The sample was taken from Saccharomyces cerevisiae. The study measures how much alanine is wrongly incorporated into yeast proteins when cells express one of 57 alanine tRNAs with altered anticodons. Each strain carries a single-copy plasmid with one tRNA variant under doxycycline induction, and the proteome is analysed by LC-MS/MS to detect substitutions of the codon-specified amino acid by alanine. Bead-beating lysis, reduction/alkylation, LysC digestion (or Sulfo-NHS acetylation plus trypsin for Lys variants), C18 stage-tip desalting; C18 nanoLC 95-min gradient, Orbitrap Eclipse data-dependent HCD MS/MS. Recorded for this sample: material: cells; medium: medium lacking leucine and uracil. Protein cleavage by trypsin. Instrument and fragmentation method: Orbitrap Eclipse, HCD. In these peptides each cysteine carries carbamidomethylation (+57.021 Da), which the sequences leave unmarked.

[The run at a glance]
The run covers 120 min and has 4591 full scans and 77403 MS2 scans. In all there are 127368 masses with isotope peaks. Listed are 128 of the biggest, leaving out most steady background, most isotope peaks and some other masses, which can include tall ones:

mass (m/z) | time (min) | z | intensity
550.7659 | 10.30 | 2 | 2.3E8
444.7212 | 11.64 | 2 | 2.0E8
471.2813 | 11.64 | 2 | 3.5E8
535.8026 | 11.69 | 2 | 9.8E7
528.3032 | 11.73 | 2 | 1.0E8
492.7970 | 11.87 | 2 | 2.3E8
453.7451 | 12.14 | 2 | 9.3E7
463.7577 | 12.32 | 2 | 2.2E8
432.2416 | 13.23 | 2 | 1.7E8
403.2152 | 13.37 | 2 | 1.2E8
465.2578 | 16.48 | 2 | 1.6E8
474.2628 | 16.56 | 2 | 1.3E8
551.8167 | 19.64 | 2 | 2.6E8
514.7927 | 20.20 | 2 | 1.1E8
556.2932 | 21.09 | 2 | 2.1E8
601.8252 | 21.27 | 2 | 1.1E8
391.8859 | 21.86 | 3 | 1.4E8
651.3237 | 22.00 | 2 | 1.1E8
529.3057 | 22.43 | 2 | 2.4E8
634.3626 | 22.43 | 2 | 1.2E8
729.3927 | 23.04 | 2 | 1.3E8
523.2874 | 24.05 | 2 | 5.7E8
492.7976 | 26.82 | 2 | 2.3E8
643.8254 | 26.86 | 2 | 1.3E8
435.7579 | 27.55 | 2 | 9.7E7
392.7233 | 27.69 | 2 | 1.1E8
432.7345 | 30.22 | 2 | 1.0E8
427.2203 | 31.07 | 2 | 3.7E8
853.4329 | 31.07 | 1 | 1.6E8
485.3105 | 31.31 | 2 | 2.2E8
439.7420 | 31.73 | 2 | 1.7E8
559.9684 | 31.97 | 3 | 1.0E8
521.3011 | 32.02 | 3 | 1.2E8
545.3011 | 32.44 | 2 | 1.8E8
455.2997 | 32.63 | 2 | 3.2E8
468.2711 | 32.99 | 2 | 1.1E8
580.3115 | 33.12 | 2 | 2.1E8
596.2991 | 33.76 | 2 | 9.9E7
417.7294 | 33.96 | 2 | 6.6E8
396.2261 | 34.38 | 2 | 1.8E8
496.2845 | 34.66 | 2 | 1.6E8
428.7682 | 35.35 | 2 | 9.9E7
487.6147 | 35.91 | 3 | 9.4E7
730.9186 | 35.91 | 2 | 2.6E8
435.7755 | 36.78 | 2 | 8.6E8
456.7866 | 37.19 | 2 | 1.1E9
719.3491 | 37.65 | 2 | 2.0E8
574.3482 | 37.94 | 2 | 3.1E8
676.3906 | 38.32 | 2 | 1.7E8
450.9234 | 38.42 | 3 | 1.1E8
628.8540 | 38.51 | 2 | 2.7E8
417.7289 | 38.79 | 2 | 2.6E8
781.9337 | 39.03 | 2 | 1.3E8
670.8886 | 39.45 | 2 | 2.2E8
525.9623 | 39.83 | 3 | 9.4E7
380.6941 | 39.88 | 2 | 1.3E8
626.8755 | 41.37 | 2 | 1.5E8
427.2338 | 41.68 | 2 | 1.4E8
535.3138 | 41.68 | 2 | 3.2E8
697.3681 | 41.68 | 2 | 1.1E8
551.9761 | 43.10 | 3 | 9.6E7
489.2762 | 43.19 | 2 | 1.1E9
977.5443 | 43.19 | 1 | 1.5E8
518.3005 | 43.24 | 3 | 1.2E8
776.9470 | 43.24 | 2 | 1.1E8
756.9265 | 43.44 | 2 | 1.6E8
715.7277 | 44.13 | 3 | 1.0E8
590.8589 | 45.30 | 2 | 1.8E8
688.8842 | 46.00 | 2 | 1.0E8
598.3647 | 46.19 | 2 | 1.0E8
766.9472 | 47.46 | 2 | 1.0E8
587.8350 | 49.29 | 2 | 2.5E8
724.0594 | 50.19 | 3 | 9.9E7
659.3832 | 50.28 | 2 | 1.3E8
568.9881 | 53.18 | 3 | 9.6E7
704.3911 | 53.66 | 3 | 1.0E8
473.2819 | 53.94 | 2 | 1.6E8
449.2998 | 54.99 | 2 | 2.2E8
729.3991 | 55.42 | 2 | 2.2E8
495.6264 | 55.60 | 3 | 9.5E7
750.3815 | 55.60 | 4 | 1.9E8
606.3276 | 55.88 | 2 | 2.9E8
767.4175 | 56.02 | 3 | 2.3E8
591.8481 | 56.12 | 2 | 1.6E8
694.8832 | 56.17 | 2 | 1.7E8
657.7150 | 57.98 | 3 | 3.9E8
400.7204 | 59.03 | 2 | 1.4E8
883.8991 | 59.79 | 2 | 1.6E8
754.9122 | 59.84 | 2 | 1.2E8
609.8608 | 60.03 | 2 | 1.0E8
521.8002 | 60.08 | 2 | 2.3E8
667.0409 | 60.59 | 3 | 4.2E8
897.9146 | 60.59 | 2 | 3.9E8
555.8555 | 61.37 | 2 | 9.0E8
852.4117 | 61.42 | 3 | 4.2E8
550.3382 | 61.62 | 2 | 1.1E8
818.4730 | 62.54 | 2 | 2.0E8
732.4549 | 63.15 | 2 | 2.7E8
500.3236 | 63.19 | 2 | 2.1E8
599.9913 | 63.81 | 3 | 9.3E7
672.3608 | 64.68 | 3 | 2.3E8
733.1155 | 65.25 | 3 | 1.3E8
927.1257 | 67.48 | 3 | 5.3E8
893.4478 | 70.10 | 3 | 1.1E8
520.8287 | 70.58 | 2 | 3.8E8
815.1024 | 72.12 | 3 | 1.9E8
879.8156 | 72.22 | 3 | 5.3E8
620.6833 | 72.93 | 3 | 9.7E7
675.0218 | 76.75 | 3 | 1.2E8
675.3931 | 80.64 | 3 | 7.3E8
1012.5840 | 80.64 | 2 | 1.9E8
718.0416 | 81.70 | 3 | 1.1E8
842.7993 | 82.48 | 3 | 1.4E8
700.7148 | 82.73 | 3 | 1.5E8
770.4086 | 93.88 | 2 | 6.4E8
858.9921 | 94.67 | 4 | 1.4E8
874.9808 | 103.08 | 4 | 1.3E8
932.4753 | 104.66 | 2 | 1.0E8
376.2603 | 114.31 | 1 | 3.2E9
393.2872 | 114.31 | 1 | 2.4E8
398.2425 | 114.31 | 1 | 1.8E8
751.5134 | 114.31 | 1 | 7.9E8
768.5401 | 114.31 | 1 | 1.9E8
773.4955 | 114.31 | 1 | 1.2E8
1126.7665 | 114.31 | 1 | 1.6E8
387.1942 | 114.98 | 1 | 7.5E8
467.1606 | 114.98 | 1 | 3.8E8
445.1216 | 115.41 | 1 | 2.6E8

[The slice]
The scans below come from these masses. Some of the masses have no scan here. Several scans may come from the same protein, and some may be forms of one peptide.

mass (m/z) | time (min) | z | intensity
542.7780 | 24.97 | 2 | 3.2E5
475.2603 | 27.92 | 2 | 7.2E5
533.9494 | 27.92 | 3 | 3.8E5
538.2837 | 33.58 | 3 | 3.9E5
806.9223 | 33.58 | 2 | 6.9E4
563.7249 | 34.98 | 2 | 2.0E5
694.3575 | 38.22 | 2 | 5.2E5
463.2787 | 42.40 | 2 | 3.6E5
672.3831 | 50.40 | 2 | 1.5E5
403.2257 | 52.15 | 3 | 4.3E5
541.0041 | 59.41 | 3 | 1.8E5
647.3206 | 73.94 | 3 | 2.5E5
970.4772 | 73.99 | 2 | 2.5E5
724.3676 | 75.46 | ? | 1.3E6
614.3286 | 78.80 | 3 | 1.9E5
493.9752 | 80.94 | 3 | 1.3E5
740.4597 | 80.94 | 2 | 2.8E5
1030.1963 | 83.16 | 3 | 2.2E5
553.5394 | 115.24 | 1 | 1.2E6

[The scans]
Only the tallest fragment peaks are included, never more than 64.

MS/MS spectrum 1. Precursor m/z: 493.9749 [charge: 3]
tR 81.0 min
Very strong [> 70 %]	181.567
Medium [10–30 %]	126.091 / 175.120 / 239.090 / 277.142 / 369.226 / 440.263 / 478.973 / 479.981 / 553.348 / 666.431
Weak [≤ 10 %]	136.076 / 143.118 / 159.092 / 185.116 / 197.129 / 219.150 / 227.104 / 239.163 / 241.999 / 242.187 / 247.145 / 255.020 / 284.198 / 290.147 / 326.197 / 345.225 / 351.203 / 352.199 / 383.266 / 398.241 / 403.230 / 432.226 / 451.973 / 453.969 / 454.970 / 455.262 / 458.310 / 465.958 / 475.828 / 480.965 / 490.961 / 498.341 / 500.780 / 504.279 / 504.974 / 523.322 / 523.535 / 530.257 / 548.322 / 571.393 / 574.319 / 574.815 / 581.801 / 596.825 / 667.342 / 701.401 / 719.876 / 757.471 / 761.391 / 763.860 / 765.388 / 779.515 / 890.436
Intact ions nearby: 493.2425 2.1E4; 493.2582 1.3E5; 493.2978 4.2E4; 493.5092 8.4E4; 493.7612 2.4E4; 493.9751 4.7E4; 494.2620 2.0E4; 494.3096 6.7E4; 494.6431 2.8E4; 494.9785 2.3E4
Possible peptides:
  FVGINK(+42.01)LILAPPR (0.99)
From: Protein arginine N-methyltransferase HSL7 (HSL7, P38274)
Peak annotations:
126.091,immonium K(ac)-NH3
143.118,immonium K(ac)
175.120,y1
185.116,y3++
219.150,a2
247.145,b2
351.203,b6++
352.199,y3-NH3
369.226,y3
398.241,internal INK(+42.01)
440.263,y4
455.262,internal GINK(+42.01)
553.348,y5
666.431,y6
701.401,b6
779.515,y7

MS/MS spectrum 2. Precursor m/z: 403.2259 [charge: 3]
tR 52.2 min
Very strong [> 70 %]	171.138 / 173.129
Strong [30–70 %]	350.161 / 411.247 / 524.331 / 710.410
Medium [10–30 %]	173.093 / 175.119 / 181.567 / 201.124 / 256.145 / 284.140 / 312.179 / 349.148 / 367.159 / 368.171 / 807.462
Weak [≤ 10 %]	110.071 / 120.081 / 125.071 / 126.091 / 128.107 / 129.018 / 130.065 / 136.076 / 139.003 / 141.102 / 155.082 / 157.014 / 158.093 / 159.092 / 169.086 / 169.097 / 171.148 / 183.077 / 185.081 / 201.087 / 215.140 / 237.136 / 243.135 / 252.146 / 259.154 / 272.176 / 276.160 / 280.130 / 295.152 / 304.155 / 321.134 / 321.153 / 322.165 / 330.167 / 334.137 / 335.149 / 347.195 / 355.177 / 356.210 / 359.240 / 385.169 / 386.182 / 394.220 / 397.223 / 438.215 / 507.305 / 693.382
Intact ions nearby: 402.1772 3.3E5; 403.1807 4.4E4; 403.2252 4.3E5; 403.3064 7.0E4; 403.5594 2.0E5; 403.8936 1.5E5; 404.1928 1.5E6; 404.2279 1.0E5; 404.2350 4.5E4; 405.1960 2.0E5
Possible peptides:
  SLEAPWIVHR (0.99)
From: Protein arginine N-methyltransferase HSL7 (HSL7, P38274)
Peak annotations:
110.071,immonium H
141.102,internal AP-CO
158.093,y1-NH3
159.092,immonium W
169.097,internal AP
173.093,internal EA-CO
173.129,a2
175.119,y1
183.077,internal EA-H2O
201.087,internal EA
201.124,b2
215.140,internal LE-CO
237.136,internal VH
243.135,internal LE
256.145,internal PW-CO
284.140,internal PW
295.152,y2-NH3
312.179,y2
330.167,b3
347.195,y5-NH3++
355.177,internal APW
394.220,y3-NH3
397.223,prec-H2O+++
411.247,y3
507.305,y4-NH3
524.331,y4
693.382,y5-NH3
710.410,y5
807.462,y6

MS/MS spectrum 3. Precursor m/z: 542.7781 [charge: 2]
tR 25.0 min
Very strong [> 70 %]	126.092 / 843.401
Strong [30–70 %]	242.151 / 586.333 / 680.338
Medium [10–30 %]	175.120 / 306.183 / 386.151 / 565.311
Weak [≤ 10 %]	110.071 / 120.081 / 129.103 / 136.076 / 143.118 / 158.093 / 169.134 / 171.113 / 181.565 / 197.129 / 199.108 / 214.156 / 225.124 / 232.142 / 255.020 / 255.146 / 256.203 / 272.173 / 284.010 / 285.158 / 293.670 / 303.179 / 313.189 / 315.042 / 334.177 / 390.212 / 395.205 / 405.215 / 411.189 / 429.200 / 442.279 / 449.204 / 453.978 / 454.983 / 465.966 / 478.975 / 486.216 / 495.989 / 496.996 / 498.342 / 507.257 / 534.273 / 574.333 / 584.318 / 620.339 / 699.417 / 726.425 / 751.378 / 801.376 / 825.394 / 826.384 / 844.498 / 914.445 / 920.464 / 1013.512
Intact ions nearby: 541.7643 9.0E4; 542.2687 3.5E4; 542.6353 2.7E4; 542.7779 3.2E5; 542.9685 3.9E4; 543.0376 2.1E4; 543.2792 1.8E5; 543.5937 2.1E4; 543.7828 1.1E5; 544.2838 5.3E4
Possible peptides:
  AK(+42.01)YDK(+42.01)YGR (0.90)
From: DnaJ-like protein 1 (DJP1, P40564)
Peak annotations:
126.092,immonium K(ac)-NH3
136.076,immonium Y
143.118,immonium K(ac)
158.093,y1-NH3
175.120,y1
214.156,a2
225.124,b2-NH3
232.142,y2
242.151,b2
306.183,internal K(+42.01)Y-CO
334.177,internal K(+42.01)Y
395.205,y3
405.215,b3
449.204,internal K(+42.01)YD
507.257,y7++
565.311,y4
680.338,y5
825.394,y6-H2O
843.401,y6
1013.512,y7

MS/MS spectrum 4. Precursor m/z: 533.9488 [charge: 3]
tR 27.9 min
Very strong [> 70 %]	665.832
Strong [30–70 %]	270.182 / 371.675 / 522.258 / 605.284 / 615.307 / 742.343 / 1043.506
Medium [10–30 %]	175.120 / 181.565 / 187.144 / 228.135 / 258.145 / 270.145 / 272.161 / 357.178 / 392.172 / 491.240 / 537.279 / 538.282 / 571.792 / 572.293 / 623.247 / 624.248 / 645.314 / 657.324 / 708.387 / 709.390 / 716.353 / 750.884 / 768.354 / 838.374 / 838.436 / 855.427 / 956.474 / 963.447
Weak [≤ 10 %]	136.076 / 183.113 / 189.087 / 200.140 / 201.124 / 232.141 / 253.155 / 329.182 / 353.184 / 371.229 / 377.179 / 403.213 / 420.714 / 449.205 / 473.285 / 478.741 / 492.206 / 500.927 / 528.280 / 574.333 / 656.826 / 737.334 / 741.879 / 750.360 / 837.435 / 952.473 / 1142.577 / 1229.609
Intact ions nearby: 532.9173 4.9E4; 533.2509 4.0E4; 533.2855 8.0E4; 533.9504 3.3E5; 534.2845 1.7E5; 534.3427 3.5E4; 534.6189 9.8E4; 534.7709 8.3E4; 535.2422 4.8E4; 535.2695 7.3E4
Possible peptides:
  VK(+42.01)TSVSTLHNVCGR (0.99)
From: Protein arginine N-methyltransferase HSL7 (HSL7, P38274)
Peak annotations:
175.120,y1
189.087,internal TS
232.141,y2
253.155,b2-NH3
270.182,b2
272.161,internal K(+42.01)T
371.229,b3
371.675,y6++
392.172,y3
478.741,y8++
491.240,y4
500.927,y13+++
522.258,y9++
571.792,y10++
572.293,y10++ isotope
605.284,y5
615.307,y11++
656.826,y12-H2O++
657.324,y12-NH3++
665.832,y12++
741.879,y13-H2O++
742.343,y6
750.884,y13++
855.427,y7
956.474,y8
1043.506,y9
1142.577,y10
1229.609,y11
Another precursor seems to contribute: LNTIMDSDR (2+, m/z 532.76): b2 228.135, b3 329.182, y3 377.179, y4 492.206, y5 623.247

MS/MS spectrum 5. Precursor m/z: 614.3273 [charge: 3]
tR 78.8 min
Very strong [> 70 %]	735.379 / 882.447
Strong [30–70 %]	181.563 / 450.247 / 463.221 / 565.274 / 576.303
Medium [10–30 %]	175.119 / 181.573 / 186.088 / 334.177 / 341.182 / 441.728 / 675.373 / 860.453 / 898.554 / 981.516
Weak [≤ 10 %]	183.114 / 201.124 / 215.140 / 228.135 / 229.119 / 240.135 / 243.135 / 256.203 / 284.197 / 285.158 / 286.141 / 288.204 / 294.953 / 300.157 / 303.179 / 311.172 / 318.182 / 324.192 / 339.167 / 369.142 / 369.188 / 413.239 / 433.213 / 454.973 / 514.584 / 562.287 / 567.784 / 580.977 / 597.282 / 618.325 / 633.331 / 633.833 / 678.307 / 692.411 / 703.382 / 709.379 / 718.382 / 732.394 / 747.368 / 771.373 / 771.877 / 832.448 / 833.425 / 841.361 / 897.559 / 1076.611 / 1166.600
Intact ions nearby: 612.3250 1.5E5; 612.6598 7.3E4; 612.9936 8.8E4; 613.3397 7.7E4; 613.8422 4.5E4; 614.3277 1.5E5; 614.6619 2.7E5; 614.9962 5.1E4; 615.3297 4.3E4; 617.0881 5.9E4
Possible peptides:
  YK(+42.01)EIVGQVFK(+42.01)DFQR (0.90)
From: Protein arginine N-methyltransferase HSL7 (HSL7, P38274)
Peak annotations:
175.119,y1
186.088,internal GQ
215.140,internal EI-CO
228.135,internal QV
243.135,internal EI
285.158,internal VGQ
286.141,internal K(+42.01)D
300.157,internal K(+42.01)E
303.179,y2
318.182,internal FK(+42.01)
334.177,b2
413.239,internal K(+42.01)EI
441.728,y6++
450.247,y3
463.221,b3
565.274,y4
576.303,b4
633.331,y10++
633.833,y10++ isotope
675.373,b5
732.394,b6
735.379,y5
860.453,b7
882.447,y6
981.516,y7
1166.600,y9

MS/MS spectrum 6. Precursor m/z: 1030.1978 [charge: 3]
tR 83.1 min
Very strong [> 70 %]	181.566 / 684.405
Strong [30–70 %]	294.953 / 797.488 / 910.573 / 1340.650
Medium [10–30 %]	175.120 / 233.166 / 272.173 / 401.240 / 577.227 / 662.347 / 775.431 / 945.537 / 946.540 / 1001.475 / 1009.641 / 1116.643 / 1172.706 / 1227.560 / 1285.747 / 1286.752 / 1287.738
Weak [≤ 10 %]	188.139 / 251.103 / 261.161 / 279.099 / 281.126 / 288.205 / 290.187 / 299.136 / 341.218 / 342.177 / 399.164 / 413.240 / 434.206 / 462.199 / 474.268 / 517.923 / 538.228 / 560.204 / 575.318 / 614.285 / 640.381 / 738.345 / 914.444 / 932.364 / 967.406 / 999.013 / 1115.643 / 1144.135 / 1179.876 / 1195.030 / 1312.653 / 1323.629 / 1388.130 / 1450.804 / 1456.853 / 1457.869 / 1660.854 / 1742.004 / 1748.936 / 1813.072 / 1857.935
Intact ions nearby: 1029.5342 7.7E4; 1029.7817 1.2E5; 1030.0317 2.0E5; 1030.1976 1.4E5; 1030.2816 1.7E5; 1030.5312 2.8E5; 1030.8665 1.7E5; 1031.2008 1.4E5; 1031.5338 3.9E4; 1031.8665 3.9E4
Possible peptides:
  FLENVSSHSPELPSNYDYVLLPITTPR (0.99)
From: Protein arginine N-methyltransferase HSL7 (HSL7, P38274)
Peak annotations:
175.120,y1
233.166,a2
251.103,internal YD-CO
261.161,b2
272.173,y2
279.099,internal YD
281.126,internal PSN-H2O
299.136,internal PSN
399.164,internal SSHS
413.240,internal PITT
462.199,internal PSNY
474.268,y4
577.227,internal PSNYD
614.285,b11++
684.405,y6
797.488,y7
910.573,y8
914.444,b8
1001.475,b9
1009.641,y9
1172.706,y10
1227.560,b11
1287.738,y11
1312.653,a12
1323.629,b12-NH3
1340.650,b12
1450.804,y12
1748.936,y15

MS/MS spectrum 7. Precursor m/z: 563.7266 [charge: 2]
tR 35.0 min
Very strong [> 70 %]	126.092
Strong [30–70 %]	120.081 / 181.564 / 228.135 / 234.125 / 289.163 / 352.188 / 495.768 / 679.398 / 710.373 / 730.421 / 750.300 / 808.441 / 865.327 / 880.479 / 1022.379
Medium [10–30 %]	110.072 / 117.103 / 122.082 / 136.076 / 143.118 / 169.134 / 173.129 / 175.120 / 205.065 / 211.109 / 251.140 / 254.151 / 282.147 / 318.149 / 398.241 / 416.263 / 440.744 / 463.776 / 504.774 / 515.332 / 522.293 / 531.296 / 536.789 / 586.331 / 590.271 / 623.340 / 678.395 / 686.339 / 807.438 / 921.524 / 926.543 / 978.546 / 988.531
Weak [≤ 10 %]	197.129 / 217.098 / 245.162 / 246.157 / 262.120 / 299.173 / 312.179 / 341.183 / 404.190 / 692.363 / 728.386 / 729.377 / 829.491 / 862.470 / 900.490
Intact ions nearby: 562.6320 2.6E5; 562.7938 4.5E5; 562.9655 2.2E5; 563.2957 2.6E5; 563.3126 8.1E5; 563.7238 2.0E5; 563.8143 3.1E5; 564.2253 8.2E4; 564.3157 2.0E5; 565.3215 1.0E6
Possible peptides:
  NFDCWDNR (0.99)
From: Protein arginine N-methyltransferase HSL7 (HSL7, P38274)
Peak annotations:
120.081,immonium F
175.120,y1
234.125,a2
262.120,b2
289.163,y2
404.190,y3
590.271,y4
750.300,y5
865.327,y6

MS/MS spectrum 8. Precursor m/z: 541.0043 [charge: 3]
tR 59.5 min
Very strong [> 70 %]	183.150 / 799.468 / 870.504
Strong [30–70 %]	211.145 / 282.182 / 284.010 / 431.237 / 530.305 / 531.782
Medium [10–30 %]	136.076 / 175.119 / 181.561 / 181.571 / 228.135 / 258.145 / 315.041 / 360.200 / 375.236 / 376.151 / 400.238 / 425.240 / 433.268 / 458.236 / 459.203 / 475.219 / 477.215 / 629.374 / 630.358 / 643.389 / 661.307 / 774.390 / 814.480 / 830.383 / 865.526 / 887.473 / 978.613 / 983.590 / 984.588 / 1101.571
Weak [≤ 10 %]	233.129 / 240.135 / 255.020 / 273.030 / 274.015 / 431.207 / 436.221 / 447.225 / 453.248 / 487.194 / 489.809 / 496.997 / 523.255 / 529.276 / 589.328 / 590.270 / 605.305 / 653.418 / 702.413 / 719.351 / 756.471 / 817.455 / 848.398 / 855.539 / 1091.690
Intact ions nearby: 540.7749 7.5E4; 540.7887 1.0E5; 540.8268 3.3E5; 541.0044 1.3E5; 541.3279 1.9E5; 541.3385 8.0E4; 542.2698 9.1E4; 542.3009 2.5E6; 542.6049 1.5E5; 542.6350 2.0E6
Possible peptides:
  ASAK(+42.01)RPLVILVAGAGR (0.85)
From: Protein arginine N-methyltransferase HSL7 (HSL7, P38274)
Peak annotations:
175.119,y1
360.200,y4
431.237,y5
433.268,b8++
489.809,b9++
530.305,y6
643.389,y7
756.471,y8
855.539,y9
865.526,b8
978.613,b9
1091.690,b10

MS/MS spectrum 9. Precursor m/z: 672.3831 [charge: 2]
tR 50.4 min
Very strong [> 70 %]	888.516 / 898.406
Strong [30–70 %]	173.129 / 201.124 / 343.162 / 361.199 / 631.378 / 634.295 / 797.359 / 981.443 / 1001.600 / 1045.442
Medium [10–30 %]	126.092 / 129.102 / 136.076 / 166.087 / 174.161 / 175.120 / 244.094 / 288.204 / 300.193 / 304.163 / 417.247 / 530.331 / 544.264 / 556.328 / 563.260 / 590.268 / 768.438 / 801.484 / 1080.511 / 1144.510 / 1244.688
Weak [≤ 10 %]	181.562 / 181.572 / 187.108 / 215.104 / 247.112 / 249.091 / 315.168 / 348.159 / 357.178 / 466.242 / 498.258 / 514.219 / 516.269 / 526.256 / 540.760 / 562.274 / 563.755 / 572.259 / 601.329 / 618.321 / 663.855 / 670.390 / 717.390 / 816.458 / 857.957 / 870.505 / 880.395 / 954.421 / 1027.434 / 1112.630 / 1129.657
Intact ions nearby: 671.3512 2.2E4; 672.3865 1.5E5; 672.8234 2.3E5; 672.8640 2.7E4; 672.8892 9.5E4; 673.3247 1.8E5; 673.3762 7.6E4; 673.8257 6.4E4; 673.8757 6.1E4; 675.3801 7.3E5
Possible peptides:
  VDQLSK(+42.01)TLIER (0.99)
From: DnaJ-like protein 1 (DJP1, P40564)
Peak annotations:
126.092,immonium K(ac)-NH3
175.120,y1
187.108,a2
215.104,b2
304.163,y2
315.168,a3
343.162,b3
357.178,internal DQL
417.247,y3
526.256,b5-NH3
530.331,y4
556.328,y9-H2O++
631.378,y5
801.484,y6
870.505,y7-H2O
888.516,y7
1001.600,y8
1112.630,y9-NH3
1129.657,y9
1244.688,y10

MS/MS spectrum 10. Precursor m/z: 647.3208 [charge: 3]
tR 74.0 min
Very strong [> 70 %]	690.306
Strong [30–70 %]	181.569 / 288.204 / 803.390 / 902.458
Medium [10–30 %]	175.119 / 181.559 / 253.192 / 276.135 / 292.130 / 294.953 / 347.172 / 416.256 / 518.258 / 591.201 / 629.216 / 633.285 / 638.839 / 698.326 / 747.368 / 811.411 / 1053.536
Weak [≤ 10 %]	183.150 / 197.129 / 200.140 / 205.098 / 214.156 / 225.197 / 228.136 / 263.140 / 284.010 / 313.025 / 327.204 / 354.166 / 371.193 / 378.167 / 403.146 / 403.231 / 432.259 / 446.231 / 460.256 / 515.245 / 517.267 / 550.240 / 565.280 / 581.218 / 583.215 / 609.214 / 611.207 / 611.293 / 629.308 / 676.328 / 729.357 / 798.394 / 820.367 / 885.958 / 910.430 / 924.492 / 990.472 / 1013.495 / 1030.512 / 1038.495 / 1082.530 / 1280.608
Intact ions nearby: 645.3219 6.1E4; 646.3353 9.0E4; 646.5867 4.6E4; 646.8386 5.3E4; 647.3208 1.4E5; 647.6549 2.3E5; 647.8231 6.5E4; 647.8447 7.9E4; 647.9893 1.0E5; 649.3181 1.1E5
Possible peptides:
  FQAISEAYQVLGDDDLR (0.99)
From: DnaJ-like protein 1 (DJP1, P40564)
Peak annotations:
175.119,y1
200.140,internal QV-CO
228.136,internal QV
276.135,b2
288.204,y2
292.130,internal YQ
347.172,b3
403.231,y3
432.259,a4
460.256,b4
518.258,y4
633.285,y5
676.328,b6
690.306,y6
729.357,b7-H2O
747.368,b7
803.390,y7
902.458,y8
910.430,b8
1013.495,y9-NH3
1030.512,y9
1038.495,b9

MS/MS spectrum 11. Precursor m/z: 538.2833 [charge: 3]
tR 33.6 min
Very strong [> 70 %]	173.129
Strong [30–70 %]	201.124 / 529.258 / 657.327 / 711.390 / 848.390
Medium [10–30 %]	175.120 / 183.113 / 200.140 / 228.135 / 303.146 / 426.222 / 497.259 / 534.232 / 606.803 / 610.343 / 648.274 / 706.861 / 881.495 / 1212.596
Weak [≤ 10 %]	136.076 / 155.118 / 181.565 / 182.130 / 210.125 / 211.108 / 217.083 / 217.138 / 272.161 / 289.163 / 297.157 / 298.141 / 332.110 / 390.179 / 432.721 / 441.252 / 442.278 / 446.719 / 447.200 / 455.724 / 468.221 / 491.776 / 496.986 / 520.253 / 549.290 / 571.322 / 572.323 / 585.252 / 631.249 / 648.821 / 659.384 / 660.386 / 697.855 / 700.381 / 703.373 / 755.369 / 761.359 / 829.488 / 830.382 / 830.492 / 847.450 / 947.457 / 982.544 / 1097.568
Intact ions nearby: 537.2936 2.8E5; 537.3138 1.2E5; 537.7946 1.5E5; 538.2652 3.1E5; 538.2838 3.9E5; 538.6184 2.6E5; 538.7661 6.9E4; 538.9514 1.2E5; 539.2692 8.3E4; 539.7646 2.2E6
Possible peptides:
  SIVTDDTK(+42.01)TLAHNR (0.99)
From: Protein arginine N-methyltransferase HSL7 (HSL7, P38274)
Peak annotations:
173.129,a2
175.120,y1
183.113,b2-H2O
201.124,b2
217.083,internal TD
272.161,internal TK(+42.01)
289.163,y2
332.110,internal TDD
426.222,y3
441.252,y7++
491.776,y8++
497.259,y4
549.290,y9++
606.803,y10++
610.343,y5
657.327,y11++
697.855,y12-H2O++
706.861,y12++
711.390,y6
881.495,y7
982.544,y8
1097.568,y9
1212.596,y10

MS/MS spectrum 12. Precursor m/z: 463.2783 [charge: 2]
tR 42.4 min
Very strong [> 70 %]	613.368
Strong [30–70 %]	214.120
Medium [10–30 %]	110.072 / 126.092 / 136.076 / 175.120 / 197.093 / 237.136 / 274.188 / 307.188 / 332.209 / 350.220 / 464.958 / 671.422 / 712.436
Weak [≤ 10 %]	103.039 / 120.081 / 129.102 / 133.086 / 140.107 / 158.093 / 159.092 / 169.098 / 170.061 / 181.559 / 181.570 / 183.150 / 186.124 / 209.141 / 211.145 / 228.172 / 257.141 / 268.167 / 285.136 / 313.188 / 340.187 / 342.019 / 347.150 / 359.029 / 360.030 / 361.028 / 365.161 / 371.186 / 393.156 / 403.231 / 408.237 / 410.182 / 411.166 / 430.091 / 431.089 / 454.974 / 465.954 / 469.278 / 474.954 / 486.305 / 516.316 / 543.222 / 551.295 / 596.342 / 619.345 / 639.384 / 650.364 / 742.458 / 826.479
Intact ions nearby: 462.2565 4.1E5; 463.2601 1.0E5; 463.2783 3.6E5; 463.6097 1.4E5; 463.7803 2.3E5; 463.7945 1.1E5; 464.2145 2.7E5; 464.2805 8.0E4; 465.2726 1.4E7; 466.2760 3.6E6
Possible peptides:
  VNVPIEVR (0.99)
From: F-box protein SKP2 (SKP2, P42843)
Peak annotations:
158.093,y1-NH3
175.120,y1
183.150,internal PI-CO
186.124,a2
197.093,b2-NH3
211.145,internal PI
214.120,b2
274.188,y2
307.188,y5++
313.188,b3
340.187,internal PIE
403.231,y3
516.316,y4
596.342,y5-NH3
613.368,y5
712.436,y6
826.479,y7

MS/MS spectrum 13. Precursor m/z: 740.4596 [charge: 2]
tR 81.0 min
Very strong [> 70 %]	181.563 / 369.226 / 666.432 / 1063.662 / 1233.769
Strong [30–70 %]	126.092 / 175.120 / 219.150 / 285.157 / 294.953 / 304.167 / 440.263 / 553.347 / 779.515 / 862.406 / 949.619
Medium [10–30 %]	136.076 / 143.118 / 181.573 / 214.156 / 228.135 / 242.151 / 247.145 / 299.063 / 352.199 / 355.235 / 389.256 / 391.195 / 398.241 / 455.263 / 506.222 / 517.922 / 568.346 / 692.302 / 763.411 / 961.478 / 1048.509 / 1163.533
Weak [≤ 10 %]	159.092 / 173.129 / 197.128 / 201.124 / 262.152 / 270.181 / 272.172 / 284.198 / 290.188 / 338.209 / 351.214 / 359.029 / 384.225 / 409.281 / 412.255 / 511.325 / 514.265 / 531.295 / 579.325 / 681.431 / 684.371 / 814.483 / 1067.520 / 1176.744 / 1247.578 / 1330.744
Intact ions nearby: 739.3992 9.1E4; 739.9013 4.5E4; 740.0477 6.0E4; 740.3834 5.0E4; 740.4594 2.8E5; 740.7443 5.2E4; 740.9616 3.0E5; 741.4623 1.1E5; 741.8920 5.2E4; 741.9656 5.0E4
Same neutral mass as scan 1, at another charge and at about the same time. Shared peaks include that scan's b2, y1, y3, y4, y5, y6 and y7.
Possible peptides:
  FVGINK(+42.01)LILAPPR (0.99)
From: Protein arginine N-methyltransferase HSL7 (HSL7, P38274)
Peak annotations:
126.092,immonium K(ac)-NH3
143.118,immonium K(ac)
175.120,y1
219.150,a2
228.135,internal IN
247.145,b2
270.181,internal VGI
272.172,y2
284.198,internal K(+42.01)L
285.157,internal NK(+42.01)
304.167,b3
351.214,y3-H2O
352.199,y3-NH3
369.226,y3
384.225,internal VGIN
398.241,internal INK(+42.01)
440.263,y4
455.263,internal GINK(+42.01)
511.325,internal INK(+42.01)L
514.265,b5-NH3
531.295,b5
553.347,y5
666.432,y6
684.371,b6-NH3
779.515,y7
814.483,b7
949.619,y8
1063.662,y9
1176.744,y10
1233.769,y11

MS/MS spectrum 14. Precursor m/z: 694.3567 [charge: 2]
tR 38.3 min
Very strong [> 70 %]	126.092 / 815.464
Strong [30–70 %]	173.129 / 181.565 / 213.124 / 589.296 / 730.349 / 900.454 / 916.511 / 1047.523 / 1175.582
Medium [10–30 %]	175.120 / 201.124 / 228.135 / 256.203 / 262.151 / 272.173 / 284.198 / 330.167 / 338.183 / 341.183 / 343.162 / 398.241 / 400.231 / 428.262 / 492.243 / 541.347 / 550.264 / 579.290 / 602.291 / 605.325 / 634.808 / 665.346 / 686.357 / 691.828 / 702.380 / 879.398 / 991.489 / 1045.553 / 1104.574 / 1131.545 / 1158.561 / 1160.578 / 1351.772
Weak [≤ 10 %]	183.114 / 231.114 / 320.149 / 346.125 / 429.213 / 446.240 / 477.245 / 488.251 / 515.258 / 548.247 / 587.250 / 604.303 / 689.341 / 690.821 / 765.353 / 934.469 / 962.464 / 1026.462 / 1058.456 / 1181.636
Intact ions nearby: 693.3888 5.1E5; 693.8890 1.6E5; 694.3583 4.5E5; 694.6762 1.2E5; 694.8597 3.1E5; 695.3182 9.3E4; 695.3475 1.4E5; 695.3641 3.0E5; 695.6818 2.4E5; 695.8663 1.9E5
Possible peptides:
  LNDETPIITSER (0.99)
From: F-box protein SKP2 (SKP2, P42843)
Peak annotations:
175.120,y1
228.135,b2
343.162,b3
492.243,y4
605.325,y5
815.464,y7
916.511,y8
1045.553,y9
1160.578,y10

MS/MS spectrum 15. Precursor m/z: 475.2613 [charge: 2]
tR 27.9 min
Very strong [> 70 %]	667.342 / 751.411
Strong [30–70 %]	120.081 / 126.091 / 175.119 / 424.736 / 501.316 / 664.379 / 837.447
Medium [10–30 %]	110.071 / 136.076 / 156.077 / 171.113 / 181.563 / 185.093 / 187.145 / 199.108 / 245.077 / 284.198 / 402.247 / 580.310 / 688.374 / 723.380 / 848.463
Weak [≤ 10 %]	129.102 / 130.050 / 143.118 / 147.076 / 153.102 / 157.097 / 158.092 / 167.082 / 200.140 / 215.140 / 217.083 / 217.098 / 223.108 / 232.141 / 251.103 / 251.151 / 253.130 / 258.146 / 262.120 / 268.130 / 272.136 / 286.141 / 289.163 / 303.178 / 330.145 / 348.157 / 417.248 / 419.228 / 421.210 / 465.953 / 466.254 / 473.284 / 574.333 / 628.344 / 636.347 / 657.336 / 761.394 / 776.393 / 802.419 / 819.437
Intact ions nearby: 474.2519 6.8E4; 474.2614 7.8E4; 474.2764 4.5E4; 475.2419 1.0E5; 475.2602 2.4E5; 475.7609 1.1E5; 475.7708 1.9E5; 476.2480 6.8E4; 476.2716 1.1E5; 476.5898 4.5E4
Possible peptides:
  TPSYVLNR (0.99)
From: Protein arginine N-methyltransferase HSL7 (HSL7, P38274)
Peak annotations:
136.076,immonium Y
158.092,y1-NH3
171.113,a2
175.119,y1
199.108,b2
258.146,a3
268.130,b3-H2O
272.136,y2-NH3
286.141,b3
289.163,y2
330.145,internal PSY-H2O
348.157,internal PSY
402.247,y3
424.736,y7++
466.254,prec-H2O++
501.316,y4
664.379,y5
751.411,y6
848.463,y7

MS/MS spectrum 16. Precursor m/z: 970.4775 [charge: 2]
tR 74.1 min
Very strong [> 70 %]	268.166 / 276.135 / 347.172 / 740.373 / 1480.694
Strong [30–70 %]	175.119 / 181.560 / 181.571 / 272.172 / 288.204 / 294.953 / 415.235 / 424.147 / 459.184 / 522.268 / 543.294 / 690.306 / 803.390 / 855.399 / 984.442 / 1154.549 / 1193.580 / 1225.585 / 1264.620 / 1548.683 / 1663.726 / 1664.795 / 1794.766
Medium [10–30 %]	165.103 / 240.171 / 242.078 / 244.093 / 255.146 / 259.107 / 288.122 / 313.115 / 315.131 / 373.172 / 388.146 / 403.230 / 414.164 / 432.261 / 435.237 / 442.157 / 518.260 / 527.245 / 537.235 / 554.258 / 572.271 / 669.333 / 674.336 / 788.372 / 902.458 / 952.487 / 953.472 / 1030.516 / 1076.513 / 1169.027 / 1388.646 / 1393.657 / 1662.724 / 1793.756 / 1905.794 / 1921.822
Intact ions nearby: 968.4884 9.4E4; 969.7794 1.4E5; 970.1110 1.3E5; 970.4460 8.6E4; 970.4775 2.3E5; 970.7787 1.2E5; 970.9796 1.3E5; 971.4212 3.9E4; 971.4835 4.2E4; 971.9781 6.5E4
Same neutral mass as scan 10, in a different charge state and at about the same time. Recurring here: scan 10's y1, y2, y3, y4, y6, y7, y8 and y9.
Possible peptides:
  FQAISEAYQVLGDDDLR (0.99)
From: DnaJ-like protein 1 (DJP1, P40564)
Peak annotations:
175.119,y1
259.107,b2-NH3
276.135,b2
288.122,internal SEA
288.204,y2
347.172,b3
403.230,y3
518.260,y4
690.306,y6
803.390,y7
902.458,y8
1030.516,y9
1193.580,y10
1264.620,y11
1393.657,y12
1480.694,y13

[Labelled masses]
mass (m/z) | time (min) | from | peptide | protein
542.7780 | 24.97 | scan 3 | AK(+42.01)YDK(+42.01)YGR | DJP1
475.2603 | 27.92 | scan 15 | TPSYVLNR | HSL7
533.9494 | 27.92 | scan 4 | VK(+42.01)TSVSTLHNVCGR | HSL7
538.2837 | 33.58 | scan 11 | SIVTDDTK(+42.01)TLAHNR | HSL7
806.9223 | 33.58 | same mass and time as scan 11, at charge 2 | SIVTDDTK(+42.01)TLAHNR | HSL7
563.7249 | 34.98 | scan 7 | NFDCWDNR | HSL7
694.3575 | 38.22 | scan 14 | LNDETPIITSER | SKP2
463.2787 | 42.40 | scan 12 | VNVPIEVR | SKP2
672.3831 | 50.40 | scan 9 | VDQLSK(+42.01)TLIER | DJP1
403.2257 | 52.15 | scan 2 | SLEAPWIVHR | HSL7
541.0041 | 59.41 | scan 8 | ASAK(+42.01)RPLVILVAGAGR | HSL7
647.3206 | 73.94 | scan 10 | FQAISEAYQVLGDDDLR | DJP1
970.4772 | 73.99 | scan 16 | FQAISEAYQVLGDDDLR | DJP1
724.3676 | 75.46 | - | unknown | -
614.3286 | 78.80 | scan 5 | YK(+42.01)EIVGQVFK(+42.01)DFQR | HSL7
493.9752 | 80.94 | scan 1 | FVGINK(+42.01)LILAPPR | HSL7
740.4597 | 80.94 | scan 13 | FVGINK(+42.01)LILAPPR | HSL7
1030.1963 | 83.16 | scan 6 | FLENVSSHSPELPSNYDYVLLPITTPR | HSL7
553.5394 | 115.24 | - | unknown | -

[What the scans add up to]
- Scans 1, 2, 4, 5, 6, 7, 8, 11, 13 and 15: 9 peptides of Protein arginine N-methyltransferase HSL7 (HSL7, P38274). These scans cover residues 24-64, 135-147, 219-226, 373-388, 427-434, 519-528, 702-715 and 808-821 of its 827 residues.
- Scans 3, 9, 10 and 16: 3 peptides of DnaJ-like protein 1 (DJP1, P40564). These scans cover residues 48-72 and 209-219 of its 432 residues.
- Scans 12 and 14: 2 peptides of F-box protein SKP2 (SKP2, P42843). These scans cover residues 195-206 and 743-750 of its 763 residues.